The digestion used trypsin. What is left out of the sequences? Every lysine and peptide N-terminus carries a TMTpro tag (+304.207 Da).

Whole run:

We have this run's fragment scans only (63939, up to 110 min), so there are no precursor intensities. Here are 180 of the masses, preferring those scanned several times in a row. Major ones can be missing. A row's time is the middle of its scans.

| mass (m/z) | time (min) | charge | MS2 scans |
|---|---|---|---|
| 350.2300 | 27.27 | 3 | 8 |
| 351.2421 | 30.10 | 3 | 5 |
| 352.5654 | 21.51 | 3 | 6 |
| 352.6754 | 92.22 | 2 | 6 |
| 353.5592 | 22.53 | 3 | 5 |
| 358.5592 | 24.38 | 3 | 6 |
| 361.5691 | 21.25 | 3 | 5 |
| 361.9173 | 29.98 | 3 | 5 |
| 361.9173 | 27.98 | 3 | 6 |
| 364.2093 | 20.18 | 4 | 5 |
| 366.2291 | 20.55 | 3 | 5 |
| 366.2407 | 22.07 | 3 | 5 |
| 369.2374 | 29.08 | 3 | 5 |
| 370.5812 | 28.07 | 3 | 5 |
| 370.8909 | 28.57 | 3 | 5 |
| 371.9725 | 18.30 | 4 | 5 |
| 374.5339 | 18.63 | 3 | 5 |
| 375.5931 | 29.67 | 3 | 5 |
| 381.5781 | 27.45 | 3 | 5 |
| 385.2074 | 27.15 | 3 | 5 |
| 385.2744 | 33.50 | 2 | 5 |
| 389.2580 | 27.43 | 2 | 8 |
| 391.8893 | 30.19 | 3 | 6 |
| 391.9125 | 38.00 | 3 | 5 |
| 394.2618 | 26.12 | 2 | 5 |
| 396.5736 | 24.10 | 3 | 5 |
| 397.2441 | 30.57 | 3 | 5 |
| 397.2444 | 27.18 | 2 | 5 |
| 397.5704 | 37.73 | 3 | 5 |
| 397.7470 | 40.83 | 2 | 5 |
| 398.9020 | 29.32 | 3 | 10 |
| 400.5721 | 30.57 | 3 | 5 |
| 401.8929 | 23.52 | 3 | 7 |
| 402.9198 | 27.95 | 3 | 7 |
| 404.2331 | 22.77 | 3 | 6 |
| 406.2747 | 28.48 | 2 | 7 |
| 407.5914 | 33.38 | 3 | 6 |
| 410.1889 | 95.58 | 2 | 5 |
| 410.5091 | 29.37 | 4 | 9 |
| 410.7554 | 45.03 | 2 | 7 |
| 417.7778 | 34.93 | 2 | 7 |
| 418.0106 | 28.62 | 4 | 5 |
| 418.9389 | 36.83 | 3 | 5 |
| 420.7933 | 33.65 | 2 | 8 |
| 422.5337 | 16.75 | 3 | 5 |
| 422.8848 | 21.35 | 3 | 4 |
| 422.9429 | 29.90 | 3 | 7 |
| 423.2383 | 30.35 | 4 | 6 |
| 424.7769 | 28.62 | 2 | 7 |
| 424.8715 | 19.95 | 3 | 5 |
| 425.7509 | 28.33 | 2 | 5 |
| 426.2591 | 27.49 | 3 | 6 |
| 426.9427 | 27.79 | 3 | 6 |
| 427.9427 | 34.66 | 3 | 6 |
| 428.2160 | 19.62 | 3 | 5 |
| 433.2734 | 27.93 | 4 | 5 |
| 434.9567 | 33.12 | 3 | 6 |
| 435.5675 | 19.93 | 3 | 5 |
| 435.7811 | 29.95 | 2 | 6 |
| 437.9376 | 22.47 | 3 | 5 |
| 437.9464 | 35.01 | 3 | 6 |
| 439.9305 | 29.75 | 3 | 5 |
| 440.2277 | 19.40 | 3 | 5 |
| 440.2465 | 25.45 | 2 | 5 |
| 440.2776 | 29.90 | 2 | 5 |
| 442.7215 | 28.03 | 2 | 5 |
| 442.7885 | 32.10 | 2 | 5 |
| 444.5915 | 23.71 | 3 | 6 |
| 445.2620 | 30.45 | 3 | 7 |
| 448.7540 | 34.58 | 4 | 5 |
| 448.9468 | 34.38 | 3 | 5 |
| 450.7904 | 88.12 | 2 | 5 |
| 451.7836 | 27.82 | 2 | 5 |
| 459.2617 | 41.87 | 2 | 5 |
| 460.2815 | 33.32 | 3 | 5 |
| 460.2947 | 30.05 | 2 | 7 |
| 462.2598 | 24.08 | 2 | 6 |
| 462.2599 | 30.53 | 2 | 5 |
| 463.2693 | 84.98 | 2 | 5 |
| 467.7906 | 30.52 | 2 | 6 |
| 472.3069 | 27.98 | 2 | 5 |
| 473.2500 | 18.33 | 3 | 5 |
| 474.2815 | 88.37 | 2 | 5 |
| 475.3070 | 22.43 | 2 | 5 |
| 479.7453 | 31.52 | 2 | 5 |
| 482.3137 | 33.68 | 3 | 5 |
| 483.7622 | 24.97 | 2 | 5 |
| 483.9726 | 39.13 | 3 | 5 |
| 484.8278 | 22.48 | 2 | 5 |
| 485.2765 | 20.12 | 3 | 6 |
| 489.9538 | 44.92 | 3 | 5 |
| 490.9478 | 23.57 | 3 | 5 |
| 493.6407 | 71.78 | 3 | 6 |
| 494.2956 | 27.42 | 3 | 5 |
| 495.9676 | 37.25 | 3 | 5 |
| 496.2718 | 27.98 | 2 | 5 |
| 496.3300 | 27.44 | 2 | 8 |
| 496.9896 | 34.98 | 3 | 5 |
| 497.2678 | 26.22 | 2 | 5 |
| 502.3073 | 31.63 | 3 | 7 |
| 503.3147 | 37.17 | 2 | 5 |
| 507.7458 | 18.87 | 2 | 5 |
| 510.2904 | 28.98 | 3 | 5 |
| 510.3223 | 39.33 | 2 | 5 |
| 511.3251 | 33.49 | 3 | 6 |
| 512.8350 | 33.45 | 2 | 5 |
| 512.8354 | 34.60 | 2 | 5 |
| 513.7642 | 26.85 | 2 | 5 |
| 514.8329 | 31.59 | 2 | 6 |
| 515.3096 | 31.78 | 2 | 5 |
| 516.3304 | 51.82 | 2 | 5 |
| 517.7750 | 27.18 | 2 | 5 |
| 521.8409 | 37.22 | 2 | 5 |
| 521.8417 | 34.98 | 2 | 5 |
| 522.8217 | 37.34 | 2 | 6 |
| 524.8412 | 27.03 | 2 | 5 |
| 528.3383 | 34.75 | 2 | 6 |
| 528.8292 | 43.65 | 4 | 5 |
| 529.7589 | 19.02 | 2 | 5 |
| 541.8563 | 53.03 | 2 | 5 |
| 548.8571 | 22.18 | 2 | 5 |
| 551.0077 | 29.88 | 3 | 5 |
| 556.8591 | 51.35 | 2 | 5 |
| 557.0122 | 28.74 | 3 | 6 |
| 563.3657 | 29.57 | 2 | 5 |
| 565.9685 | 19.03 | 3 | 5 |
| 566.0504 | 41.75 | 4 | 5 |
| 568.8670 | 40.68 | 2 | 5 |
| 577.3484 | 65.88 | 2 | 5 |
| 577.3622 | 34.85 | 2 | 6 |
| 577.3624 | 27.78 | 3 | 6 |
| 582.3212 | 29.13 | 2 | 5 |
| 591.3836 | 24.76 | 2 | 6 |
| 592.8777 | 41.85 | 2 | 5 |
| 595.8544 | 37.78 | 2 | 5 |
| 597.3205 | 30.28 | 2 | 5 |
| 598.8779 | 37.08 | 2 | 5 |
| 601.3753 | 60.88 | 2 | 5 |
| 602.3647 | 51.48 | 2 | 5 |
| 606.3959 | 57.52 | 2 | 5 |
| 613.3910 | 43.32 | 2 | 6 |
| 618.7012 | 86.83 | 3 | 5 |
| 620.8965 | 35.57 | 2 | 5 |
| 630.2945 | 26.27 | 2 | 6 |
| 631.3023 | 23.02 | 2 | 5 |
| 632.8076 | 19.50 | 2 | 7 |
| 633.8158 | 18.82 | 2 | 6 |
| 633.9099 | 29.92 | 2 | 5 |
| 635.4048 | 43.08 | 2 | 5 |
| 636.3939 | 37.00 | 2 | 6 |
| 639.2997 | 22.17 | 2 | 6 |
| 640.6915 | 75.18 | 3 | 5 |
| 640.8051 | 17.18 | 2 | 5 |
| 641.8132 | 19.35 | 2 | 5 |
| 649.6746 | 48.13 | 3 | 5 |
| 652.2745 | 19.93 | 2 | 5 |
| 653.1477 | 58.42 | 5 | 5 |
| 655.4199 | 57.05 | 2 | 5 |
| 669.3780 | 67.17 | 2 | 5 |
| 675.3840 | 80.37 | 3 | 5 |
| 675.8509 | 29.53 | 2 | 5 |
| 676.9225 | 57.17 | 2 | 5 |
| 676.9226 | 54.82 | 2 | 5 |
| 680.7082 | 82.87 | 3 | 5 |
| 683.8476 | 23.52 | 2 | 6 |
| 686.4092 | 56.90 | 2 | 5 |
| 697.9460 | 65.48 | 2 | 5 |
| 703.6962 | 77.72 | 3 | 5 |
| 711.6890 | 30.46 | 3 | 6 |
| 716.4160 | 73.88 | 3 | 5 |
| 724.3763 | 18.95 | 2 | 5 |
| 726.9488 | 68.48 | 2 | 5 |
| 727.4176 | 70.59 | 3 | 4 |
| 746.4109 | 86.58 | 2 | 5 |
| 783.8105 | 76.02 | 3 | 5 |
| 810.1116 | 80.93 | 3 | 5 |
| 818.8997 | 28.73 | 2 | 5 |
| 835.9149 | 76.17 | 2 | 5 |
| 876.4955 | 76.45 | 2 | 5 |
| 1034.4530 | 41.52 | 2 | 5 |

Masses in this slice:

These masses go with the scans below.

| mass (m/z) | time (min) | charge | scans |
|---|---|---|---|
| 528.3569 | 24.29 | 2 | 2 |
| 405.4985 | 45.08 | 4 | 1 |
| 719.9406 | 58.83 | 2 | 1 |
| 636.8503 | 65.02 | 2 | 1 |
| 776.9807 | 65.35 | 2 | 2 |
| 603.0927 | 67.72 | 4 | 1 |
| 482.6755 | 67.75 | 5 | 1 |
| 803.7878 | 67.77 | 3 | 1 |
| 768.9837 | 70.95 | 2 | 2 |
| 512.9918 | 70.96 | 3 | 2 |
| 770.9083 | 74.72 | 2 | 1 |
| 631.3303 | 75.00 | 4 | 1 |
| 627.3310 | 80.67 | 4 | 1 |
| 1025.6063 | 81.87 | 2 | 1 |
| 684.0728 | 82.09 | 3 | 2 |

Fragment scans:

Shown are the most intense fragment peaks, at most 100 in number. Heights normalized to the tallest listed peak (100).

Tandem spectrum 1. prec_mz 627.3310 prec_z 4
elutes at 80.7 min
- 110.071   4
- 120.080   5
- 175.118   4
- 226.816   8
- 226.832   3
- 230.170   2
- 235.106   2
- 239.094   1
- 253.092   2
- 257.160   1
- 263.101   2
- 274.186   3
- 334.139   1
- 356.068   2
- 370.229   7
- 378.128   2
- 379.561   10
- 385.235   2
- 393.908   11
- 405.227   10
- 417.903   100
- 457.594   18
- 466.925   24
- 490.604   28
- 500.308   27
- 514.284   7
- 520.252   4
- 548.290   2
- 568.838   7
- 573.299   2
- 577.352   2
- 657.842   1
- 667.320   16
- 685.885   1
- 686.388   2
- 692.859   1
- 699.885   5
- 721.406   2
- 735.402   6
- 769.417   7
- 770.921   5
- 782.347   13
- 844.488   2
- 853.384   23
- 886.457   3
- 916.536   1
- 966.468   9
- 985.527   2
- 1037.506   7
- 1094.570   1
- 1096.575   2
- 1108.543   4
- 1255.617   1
Possible sequences:
1. FKDHDFAAIADFDMVR (confidence 0.99)
Ion assignments: 110.071 is imm. H, 120.080 is imm. F, 175.118 is y1, 235.106 is internal-DF-28, 253.092 is internal-DH, 257.160 is y2-17, 263.101 is internal-DF, 274.186 is y2, 334.139 is internal-DFA, 378.128 is internal-DFD, 379.561 is b4(3+), 405.227 is y3, 417.903 is b5(3+), 466.925 is b6(3+), 490.604 is b7(3+), 500.308 is b3(2+), 514.284 is b8(3+), 520.252 is y4, 568.838 is b4(2+), 667.320 is y5, 699.885 is b6(2+), 735.402 is b7(2+), 770.921 is b8(2+), 782.347 is y6, 853.384 is y7, 966.468 is y8, 1037.506 is y9, 1108.543 is y10, 1255.617 is y11

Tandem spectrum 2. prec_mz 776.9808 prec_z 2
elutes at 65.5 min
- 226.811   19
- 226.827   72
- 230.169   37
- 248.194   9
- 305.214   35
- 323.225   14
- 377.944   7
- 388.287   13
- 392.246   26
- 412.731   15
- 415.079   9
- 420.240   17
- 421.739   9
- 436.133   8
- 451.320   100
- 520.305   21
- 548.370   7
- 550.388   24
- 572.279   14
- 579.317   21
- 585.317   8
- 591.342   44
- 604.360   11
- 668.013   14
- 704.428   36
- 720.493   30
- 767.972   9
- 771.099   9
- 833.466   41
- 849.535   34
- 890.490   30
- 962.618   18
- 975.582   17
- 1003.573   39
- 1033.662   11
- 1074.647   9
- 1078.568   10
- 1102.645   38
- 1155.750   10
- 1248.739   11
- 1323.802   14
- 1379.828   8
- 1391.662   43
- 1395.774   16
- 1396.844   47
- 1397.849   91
Possible sequences:
1. SQAIEGLVK (confidence 0.99)
Ion assignments: 305.214 is whole tag, 392.246 is b1, 451.320 is y1, 520.305 is b2, 550.388 is y2, 591.342 is b3, 704.428 is b4, 720.493 is y4, 767.972 is precursor-18(2+), 833.466 is b5, 849.535 is y5, 890.490 is b6, 962.618 is y6, 975.582 is a7, 1003.573 is b7, 1033.662 is y7, 1074.647 is a8, 1102.645 is b8

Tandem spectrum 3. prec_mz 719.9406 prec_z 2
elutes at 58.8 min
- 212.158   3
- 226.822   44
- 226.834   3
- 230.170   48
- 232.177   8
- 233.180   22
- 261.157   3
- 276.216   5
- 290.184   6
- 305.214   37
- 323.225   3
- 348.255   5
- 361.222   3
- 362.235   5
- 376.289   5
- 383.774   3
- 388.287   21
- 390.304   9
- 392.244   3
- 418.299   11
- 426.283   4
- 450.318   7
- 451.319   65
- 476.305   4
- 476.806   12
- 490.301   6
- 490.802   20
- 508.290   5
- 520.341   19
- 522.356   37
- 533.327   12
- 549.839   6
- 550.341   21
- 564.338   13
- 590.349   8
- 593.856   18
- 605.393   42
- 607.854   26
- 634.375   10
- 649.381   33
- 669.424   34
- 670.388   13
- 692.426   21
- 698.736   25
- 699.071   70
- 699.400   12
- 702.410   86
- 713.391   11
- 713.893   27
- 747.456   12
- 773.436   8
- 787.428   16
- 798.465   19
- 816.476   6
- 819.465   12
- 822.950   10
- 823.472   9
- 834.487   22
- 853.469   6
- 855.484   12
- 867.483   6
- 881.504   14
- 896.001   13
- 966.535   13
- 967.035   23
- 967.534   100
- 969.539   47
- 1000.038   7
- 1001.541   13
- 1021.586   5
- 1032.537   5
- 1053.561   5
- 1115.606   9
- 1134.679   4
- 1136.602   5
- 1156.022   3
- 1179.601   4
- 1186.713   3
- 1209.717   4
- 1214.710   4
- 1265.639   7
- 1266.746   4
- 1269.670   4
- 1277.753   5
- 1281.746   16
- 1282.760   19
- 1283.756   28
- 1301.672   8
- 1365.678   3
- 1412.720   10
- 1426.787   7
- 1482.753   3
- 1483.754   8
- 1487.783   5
Possible sequences:
1. IDTLSPGK (confidence 0.90)
Ion assignments: 305.214 is whole tag, 390.304 is a1, 418.299 is b1, 451.319 is y1, 533.327 is b2, 605.393 is y3, 634.375 is b3, 692.426 is y4, 747.456 is b4, 816.476 is b5-18, 834.487 is b5, 1021.586 is y7
Probably co-isolated: GKGEFSM[Oxidation]EFAK, charge 3, m/z 720.40; its peaks: 522.356 is y2, 669.424 is y3, 798.465 is y4, 1032.537 is y6, 1179.601 is y7

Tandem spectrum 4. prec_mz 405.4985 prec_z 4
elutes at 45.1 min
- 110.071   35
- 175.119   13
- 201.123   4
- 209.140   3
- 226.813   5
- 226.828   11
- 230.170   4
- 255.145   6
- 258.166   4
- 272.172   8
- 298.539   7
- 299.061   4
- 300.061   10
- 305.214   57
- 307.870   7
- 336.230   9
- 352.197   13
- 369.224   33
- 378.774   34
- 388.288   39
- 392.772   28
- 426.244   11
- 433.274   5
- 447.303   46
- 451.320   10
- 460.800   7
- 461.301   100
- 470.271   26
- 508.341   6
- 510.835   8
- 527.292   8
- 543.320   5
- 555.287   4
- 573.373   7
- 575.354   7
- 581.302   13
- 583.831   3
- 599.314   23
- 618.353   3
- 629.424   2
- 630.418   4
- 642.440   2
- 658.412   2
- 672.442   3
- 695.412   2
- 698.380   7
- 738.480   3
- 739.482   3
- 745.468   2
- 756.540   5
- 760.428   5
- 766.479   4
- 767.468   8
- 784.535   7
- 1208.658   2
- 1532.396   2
Possible sequences:
1. RPLLHVETPPR (confidence 0.99)
Ion assignments: 110.071 is imm. H, 175.119 is y1, 255.145 is y2-17, 272.172 is y2, 305.214 is whole tag, 307.870 is b5(3+), 336.230 is b3(2+), 352.197 is y3-17, 369.224 is y3, 392.772 is b4(2+), 461.301 is b5(2+), 470.271 is y4, 510.835 is b6(2+), 575.354 is b7(2+), 581.302 is y5-18, 599.314 is y5, 698.380 is y6, 756.540 is a4, 784.535 is b4

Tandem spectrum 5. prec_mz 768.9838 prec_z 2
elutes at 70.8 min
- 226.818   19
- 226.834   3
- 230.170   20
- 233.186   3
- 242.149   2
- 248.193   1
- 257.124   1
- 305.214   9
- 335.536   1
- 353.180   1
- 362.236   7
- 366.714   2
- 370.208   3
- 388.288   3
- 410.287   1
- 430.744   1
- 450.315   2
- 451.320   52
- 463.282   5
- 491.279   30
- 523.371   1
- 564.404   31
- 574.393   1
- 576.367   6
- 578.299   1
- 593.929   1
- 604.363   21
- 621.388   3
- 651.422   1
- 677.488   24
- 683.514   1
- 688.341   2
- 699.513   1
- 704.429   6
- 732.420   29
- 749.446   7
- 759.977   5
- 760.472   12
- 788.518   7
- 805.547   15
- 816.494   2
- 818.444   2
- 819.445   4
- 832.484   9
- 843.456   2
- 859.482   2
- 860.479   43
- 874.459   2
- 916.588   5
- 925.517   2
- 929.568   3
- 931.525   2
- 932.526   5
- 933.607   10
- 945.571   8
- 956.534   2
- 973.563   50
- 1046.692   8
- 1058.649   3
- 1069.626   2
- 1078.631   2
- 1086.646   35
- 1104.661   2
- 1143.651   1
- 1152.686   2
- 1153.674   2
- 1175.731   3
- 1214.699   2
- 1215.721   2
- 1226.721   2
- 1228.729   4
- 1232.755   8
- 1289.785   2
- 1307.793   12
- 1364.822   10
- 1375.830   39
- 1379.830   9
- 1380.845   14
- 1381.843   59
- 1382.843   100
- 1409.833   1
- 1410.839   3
Possible sequences:
1. GELQQLIK (confidence 0.99)
Ion assignments: 242.149 is internal-LQ, 257.124 is internal-QQ, 305.214 is whole tag, 362.236 is b1, 370.208 is internal-LQQ, 451.320 is y1, 463.282 is a2, 491.279 is b2, 564.404 is y2, 576.367 is a3, 604.363 is b3, 677.488 is y3, 704.429 is a4, 732.420 is b4, 759.977 is precursor-18(2+), 760.472 is precursor-17(2+), 788.518 is y4-17, 805.547 is y4, 832.484 is a5, 843.456 is b5-17, 860.479 is b5, 916.588 is y5-17, 933.607 is y5, 945.571 is a6, 956.534 is b6-17, 973.563 is b6, 1046.692 is y6, 1058.649 is a7, 1069.626 is b7-17, 1086.646 is b7, 1175.731 is y7

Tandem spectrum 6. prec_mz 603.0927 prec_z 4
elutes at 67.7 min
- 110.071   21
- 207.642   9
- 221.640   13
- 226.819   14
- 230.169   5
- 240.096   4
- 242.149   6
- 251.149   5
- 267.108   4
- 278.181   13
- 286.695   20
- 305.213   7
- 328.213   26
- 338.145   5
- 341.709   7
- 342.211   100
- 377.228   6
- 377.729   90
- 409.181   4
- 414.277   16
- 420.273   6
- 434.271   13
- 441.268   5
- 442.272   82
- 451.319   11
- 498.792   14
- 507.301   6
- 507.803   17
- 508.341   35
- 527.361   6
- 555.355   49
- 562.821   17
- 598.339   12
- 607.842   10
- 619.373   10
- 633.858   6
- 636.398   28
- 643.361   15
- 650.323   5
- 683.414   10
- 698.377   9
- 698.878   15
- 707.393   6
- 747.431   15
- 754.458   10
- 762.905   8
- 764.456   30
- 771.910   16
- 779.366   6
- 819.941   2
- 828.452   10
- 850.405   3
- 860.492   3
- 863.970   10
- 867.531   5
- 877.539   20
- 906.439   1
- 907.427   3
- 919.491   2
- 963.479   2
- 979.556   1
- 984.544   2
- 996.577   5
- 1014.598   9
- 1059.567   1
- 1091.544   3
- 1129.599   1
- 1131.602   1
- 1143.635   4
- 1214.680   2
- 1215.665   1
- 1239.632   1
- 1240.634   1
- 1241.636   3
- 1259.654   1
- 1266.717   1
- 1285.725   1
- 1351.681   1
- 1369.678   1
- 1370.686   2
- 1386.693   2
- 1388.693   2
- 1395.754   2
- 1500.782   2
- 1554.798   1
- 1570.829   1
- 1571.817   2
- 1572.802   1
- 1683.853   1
Possible sequences:
1. HLQALEQAAEHLQQGK (confidence 0.99)
Ion assignments: 110.071 is imm. H, 221.640 is b1(2+), 242.149 is internal-LQ, 251.149 is internal-HL, 267.108 is internal-EH, 278.181 is b2(2+), 305.213 is whole tag, 338.145 is internal-AEH, 342.211 is b3(2+), 377.729 is b4(2+), 409.181 is internal-AAEH, 414.277 is a1, 434.271 is b5(2+), 442.272 is b1, 451.319 is y1, 498.792 is b6(2+), 507.803 is y6(2+), 508.341 is y2, 527.361 is a2, 555.355 is b2, 562.821 is b7(2+), 598.339 is b8(2+), 607.842 is y8(2+), 619.373 is y3-17, 633.858 is b9(2+), 636.398 is y3, 643.361 is y9(2+), 683.414 is b3, 698.377 is b10(2+), 698.878 is y10-17(2+), 707.393 is y10(2+), 747.431 is y4-17, 754.458 is b4, 762.905 is y11-18(2+), 764.456 is y4, 771.910 is y11(2+), 819.941 is y12-17(2+), 828.452 is y12(2+), 863.970 is y13(2+), 867.531 is b5, 877.539 is y5, 919.491 is y14-17(2+), 979.556 is b6-17, 984.544 is y15(2+), 996.577 is b6, 1014.598 is y6, 1143.635 is y7, 1214.680 is y8, 1266.717 is b9, 1285.725 is y9, 1395.754 is b10

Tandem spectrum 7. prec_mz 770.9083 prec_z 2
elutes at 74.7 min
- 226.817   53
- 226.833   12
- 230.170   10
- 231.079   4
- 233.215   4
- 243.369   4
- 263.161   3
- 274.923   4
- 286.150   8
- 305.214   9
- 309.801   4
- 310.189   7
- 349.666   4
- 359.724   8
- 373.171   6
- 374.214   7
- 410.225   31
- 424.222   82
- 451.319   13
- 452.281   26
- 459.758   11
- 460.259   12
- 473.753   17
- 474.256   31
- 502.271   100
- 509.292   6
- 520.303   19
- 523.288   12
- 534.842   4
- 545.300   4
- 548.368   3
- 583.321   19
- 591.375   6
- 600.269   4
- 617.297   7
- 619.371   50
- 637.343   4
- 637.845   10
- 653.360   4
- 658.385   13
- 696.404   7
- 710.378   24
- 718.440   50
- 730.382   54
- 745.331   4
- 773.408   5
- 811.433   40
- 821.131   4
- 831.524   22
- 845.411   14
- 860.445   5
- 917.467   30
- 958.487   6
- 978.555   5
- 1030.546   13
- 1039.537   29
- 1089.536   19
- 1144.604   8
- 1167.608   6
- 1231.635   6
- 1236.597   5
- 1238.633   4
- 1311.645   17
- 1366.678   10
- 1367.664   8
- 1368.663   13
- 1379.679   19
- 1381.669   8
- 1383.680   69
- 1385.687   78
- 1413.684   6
Possible sequences:
1. FMIDIDQAQR (confidence 0.99)
Ion assignments: 286.150 is y2-17, 305.214 is whole tag, 374.214 is y3, 452.281 is b1, 502.271 is y4, 583.321 is b2, 600.269 is y5-17, 617.297 is y5, 696.404 is b3, 730.382 is y6, 811.433 is b4, 845.411 is y7, 958.487 is y8, 1039.537 is b6, 1089.536 is y9, 1167.608 is b7, 1238.633 is b8, 1366.678 is b9
Probably co-isolated: NTVVIM[Oxidation]TSNLGSDLIQER, charge 3, m/z 770.75; its peaks: 520.303 is b2, 545.300 is y4, 619.371 is b3, 658.385 is y5, 718.440 is b4, 773.408 is y6, 831.524 is b5, 860.445 is y7, 917.467 is y8, 978.555 is b6, 1030.546 is y9

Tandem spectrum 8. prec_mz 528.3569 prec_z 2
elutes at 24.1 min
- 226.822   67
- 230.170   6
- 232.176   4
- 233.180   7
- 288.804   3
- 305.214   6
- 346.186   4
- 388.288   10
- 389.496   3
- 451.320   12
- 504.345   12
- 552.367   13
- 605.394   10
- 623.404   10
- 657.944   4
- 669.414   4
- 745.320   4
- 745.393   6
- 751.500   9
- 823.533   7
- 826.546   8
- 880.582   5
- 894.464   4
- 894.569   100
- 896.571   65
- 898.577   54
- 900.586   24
Possible sequences: no confident match

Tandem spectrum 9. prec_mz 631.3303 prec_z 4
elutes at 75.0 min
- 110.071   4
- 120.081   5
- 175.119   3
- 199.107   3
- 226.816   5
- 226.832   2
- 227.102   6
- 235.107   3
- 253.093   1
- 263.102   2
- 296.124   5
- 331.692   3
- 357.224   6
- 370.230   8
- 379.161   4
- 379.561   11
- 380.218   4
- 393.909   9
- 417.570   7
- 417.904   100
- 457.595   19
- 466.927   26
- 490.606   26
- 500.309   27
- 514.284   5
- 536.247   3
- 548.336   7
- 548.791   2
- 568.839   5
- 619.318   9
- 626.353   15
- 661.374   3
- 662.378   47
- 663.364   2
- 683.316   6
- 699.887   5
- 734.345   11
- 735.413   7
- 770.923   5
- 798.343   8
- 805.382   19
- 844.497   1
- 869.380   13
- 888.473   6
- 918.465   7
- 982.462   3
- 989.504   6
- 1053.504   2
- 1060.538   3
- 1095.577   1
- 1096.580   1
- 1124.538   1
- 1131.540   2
Compared with scan 1, this peptide measures about 16.00 Da heavier. Shared peaks include that scan's b4(3+), b5(3+), b6(2+), b6(3+), b7(3+), b8(2+), b8(3+) and y1. Shifted by that mass: scan 1's y4 to 536.247, y5 to 683.316, y6 to 798.343, y7 to 869.380, y8 to 982.462.
Possible sequences:
1. FKDHDFAAIADFDM[Oxidation]VR (confidence 0.99)
Ion assignments: 110.071 is imm. H, 120.081 is imm. F, 175.119 is y1, 235.107 is internal-DF-28, 253.093 is internal-DH, 263.102 is internal-DF, 357.224 is y3-64, 379.561 is b4(3+), 417.904 is b5(3+), 466.927 is b6(3+), 490.606 is b7(3+), 500.309 is b3(2+), 514.284 is b8(3+), 536.247 is y4, 548.336 is internal-KD, 568.839 is b4(2+), 619.318 is y5-64, 626.353 is b5(2+), 683.316 is y5, 699.887 is b6(2+), 734.345 is y6-64, 770.923 is b8(2+), 798.343 is y6, 805.382 is y7-64, 869.380 is y7, 918.465 is y8-64, 982.462 is y8, 989.504 is y9-64, 1053.504 is y9, 1060.538 is y10-64, 1124.538 is y10

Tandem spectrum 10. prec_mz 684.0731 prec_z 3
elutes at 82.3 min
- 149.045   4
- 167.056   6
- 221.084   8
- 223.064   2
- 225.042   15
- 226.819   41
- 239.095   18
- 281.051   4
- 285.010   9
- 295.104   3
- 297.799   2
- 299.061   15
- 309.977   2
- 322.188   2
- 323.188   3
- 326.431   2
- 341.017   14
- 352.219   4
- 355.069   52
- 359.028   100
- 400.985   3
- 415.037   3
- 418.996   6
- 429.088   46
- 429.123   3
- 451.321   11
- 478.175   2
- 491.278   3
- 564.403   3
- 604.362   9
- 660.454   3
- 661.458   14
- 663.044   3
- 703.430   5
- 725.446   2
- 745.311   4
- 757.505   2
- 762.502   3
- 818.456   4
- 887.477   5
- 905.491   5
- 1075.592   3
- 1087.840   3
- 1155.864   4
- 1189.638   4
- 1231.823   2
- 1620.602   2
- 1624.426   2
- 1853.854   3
Possible sequences:
1. ADLVDSLGNVTPIK (confidence 0.90)
Ion assignments: 451.321 is y1, 491.278 is b2, 564.403 is y2, 604.362 is b3, 661.458 is y3, 703.430 is b4, 762.502 is y4, 818.456 is b5, 887.477 is b6-18, 905.491 is b6, 1075.592 is b8, 1189.638 is b9

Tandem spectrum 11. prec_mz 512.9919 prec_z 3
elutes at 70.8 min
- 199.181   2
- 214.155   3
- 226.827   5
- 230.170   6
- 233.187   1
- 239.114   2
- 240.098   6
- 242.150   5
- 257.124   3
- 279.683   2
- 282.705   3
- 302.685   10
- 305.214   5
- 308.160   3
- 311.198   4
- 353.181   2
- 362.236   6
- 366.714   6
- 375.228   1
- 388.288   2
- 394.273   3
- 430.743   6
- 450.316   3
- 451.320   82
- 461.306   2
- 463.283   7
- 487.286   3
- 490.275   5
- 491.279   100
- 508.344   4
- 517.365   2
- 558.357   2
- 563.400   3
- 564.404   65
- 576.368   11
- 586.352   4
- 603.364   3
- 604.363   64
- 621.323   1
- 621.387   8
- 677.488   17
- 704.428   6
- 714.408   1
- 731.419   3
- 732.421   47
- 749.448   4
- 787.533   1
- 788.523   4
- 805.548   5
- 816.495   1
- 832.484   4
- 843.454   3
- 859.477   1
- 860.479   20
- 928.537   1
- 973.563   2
Same neutral mass as scan 5, in a different charge state and at about the same time. Recurring here: scan 5's b3, b4, b5, b6, y1, y2, y3 and y4.
Possible sequences:
1. GELQQLIK (confidence 0.99)
Ion assignments: 214.155 is internal-LQ-28, 242.150 is internal-LQ, 257.124 is internal-QQ, 282.705 is y2(2+), 305.214 is whole tag, 362.236 is b1, 451.320 is y1, 463.283 is a2, 491.279 is b2, 564.404 is y2, 576.368 is a3, 586.352 is b3-18, 604.363 is b3, 677.488 is y3, 704.428 is a4, 714.408 is b4-18, 732.421 is b4, 787.533 is y4-18, 788.523 is y4-17, 805.548 is y4, 832.484 is a5, 843.454 is b5-17, 860.479 is b5, 973.563 is b6

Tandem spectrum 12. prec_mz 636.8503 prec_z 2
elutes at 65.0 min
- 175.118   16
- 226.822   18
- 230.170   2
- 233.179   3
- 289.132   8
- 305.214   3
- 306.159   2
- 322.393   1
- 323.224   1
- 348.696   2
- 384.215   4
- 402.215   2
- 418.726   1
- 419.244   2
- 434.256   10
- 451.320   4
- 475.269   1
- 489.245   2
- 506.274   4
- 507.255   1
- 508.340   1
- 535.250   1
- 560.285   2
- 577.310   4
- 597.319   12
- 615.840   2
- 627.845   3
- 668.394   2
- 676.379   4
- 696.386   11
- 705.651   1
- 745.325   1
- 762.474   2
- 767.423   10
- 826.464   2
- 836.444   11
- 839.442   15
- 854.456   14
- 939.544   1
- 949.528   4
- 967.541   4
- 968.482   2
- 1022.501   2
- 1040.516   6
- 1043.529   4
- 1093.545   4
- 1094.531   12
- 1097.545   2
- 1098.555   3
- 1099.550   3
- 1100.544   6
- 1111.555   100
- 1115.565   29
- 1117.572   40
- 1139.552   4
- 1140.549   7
Possible sequences:
1. EYVASLMR (confidence 0.99)
Ion assignments: 175.118 is y1, 289.132 is y2-17, 305.214 is whole tag, 306.159 is y2, 402.215 is y3-17, 419.244 is y3, 434.256 is b1, 489.245 is y4-17, 506.274 is y4, 560.285 is y5-17, 577.310 is y5, 597.319 is b2, 627.845 is precursor-18(2+), 668.394 is a3, 676.379 is y6, 696.386 is b3, 767.423 is b4, 826.464 is a5, 836.444 is b5-18, 839.442 is y7, 854.456 is b5, 939.544 is a6, 949.528 is b6-18, 967.541 is b6

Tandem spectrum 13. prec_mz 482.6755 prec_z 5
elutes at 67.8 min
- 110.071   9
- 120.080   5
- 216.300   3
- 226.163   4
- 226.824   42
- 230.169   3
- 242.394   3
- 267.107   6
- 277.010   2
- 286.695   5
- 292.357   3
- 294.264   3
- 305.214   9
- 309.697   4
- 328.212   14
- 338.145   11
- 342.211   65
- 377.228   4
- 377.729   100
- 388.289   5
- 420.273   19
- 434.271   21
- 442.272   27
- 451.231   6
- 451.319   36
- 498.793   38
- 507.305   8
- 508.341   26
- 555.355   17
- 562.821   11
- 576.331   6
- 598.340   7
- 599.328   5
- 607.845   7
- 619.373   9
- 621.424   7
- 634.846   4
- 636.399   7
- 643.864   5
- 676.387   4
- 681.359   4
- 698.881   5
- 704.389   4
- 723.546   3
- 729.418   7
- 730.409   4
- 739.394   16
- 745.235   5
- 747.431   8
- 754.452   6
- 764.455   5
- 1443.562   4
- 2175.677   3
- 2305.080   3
The same neutral mass as scan 6, in a different charge state and at about the same time. Recurring here: that scan's b6(2+), b7(2+), b8(2+), y1, y2, y3, y4 and y8(2+).
Possible sequences:
1. HLQALEQAAEHLQQGK (confidence 0.99)
Ion assignments: 110.071 is imm. H, 226.163 is y1(2+), 267.107 is internal-EH, 305.214 is whole tag, 338.145 is internal-AEH, 342.211 is b3(2+), 377.729 is b4(2+), 434.271 is b5(2+), 442.272 is b1, 451.231 is internal-AEHL, 451.319 is y1, 498.793 is b6(2+), 508.341 is y2, 555.355 is b2, 562.821 is b7(2+), 598.340 is b8(2+), 599.328 is y8-17(2+), 607.845 is y8(2+), 619.373 is y3-17, 634.846 is y9-17(2+), 636.399 is y3, 698.881 is y10-17(2+), 747.431 is y4-17, 754.452 is b4, 764.455 is y4

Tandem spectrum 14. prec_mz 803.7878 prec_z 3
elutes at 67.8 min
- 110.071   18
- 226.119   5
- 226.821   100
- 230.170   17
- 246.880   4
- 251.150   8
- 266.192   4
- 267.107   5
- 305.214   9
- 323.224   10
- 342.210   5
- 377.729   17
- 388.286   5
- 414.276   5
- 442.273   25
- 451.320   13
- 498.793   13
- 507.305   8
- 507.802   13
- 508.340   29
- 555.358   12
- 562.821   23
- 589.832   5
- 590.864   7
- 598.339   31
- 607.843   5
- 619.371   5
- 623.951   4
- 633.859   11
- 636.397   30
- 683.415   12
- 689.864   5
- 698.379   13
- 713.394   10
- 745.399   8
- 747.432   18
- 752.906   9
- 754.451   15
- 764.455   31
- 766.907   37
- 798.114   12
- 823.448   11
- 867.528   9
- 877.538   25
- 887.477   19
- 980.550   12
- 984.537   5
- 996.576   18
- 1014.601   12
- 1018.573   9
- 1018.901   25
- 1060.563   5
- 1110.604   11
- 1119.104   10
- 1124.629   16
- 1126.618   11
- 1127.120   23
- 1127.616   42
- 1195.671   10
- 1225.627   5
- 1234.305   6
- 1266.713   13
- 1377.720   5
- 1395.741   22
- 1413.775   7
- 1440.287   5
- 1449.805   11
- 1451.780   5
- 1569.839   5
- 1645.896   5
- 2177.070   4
Same neutral mass as scan 6, at another charge and at about the same time. Shared peaks include scan 6's y2, y3, y4, y5, y6, y6(2+), y8(2+) and y15(2+).
Possible sequences:
1. HLQALEQAAEHLQQGK (confidence 0.99)
Ion assignments: 110.071 is imm. H, 251.150 is internal-HL, 267.107 is internal-EH, 305.214 is whole tag, 342.210 is b3(2+), 377.729 is b4(2+), 414.276 is a1, 442.273 is b1, 451.320 is y1, 498.793 is b6(2+), 507.802 is y6(2+), 508.340 is y2, 555.358 is b2, 562.821 is b7(2+), 589.832 is b8-17(2+), 598.339 is b8(2+), 607.843 is y8(2+), 619.371 is y3-17, 633.859 is b9(2+), 636.397 is y3, 683.415 is b3, 689.864 is b10-17(2+), 698.379 is b10(2+), 747.432 is y4-17, 754.451 is b4, 764.455 is y4, 766.907 is b11(2+), 798.114 is precursor-17(3+), 823.448 is b12(2+), 867.528 is b5, 877.538 is y5, 887.477 is b13(2+), 984.537 is y15(2+), 996.576 is b6, 1014.601 is y6, 1124.629 is b7, 1126.618 is y7-17, 1195.671 is b8, 1266.713 is b9, 1395.741 is b10, 1413.775 is y10, 1645.896 is b12

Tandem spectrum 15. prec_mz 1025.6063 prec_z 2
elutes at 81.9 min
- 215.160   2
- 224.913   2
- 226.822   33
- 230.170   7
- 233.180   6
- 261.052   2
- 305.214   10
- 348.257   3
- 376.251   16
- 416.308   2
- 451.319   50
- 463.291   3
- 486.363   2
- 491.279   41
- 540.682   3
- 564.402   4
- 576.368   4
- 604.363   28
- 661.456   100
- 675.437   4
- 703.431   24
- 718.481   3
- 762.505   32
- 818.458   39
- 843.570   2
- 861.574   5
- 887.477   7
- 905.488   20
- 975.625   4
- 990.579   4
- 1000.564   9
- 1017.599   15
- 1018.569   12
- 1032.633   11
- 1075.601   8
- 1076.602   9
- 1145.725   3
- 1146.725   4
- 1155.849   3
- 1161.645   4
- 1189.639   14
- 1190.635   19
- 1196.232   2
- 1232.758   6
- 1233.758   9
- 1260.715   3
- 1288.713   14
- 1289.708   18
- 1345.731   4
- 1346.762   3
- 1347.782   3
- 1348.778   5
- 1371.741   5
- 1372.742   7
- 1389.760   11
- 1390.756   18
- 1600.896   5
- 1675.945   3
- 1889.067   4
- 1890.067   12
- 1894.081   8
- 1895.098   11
The same neutral mass as scan 10, at another charge and at about the same time. Shared peaks include scan 10's b5, b6, b8, b9, y1, y2, y3 and y4.
Possible sequences:
1. ADLVDSLGNVTPIK (confidence 0.99)
Ion assignments: 305.214 is whole tag, 348.257 is a1, 376.251 is b1, 451.319 is y1, 463.291 is a2, 491.279 is b2, 564.402 is y2, 576.368 is a3, 604.363 is b3, 661.456 is y3, 675.437 is a4, 703.431 is b4, 762.505 is y4, 818.458 is b5, 843.570 is y5-18, 861.574 is y5, 887.477 is b6-18, 905.488 is b6, 975.625 is y6, 990.579 is a7, 1000.564 is b7-18, 1018.569 is b7, 1032.633 is y7, 1075.601 is b8, 1076.602 is b8 13C, 1145.725 is y8, 1146.725 is y8 13C, 1161.645 is a9, 1189.639 is b9, 1190.635 is b9 13C, 1232.758 is y9, 1233.758 is y9 13C, 1260.715 is a10, 1288.713 is b10, 1289.708 is b10 13C, 1347.782 is y10, 1371.741 is b11-18, 1372.742 is b11-17, 1389.760 is b11, 1390.756 is b11 13C

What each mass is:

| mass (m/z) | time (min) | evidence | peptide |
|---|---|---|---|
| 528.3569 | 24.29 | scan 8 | unassigned |
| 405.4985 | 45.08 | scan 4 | RPLLHVETPPR |
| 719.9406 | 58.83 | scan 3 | IDTLSPGK |
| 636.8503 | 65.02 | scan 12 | EYVASLMR |
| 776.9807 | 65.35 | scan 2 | SQAIEGLVK |
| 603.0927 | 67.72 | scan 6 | HLQALEQAAEHLQQGK |
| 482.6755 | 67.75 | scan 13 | HLQALEQAAEHLQQGK |
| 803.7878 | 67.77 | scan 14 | HLQALEQAAEHLQQGK |
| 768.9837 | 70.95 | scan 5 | GELQQLIK |
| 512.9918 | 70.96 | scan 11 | GELQQLIK |
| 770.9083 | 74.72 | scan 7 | FMIDIDQAQR |
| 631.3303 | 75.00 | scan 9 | FKDHDFAAIADFDM[Oxidation]VR |
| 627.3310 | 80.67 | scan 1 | FKDHDFAAIADFDMVR |
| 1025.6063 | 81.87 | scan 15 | ADLVDSLGNVTPIK |
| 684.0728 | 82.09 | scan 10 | ADLVDSLGNVTPIK |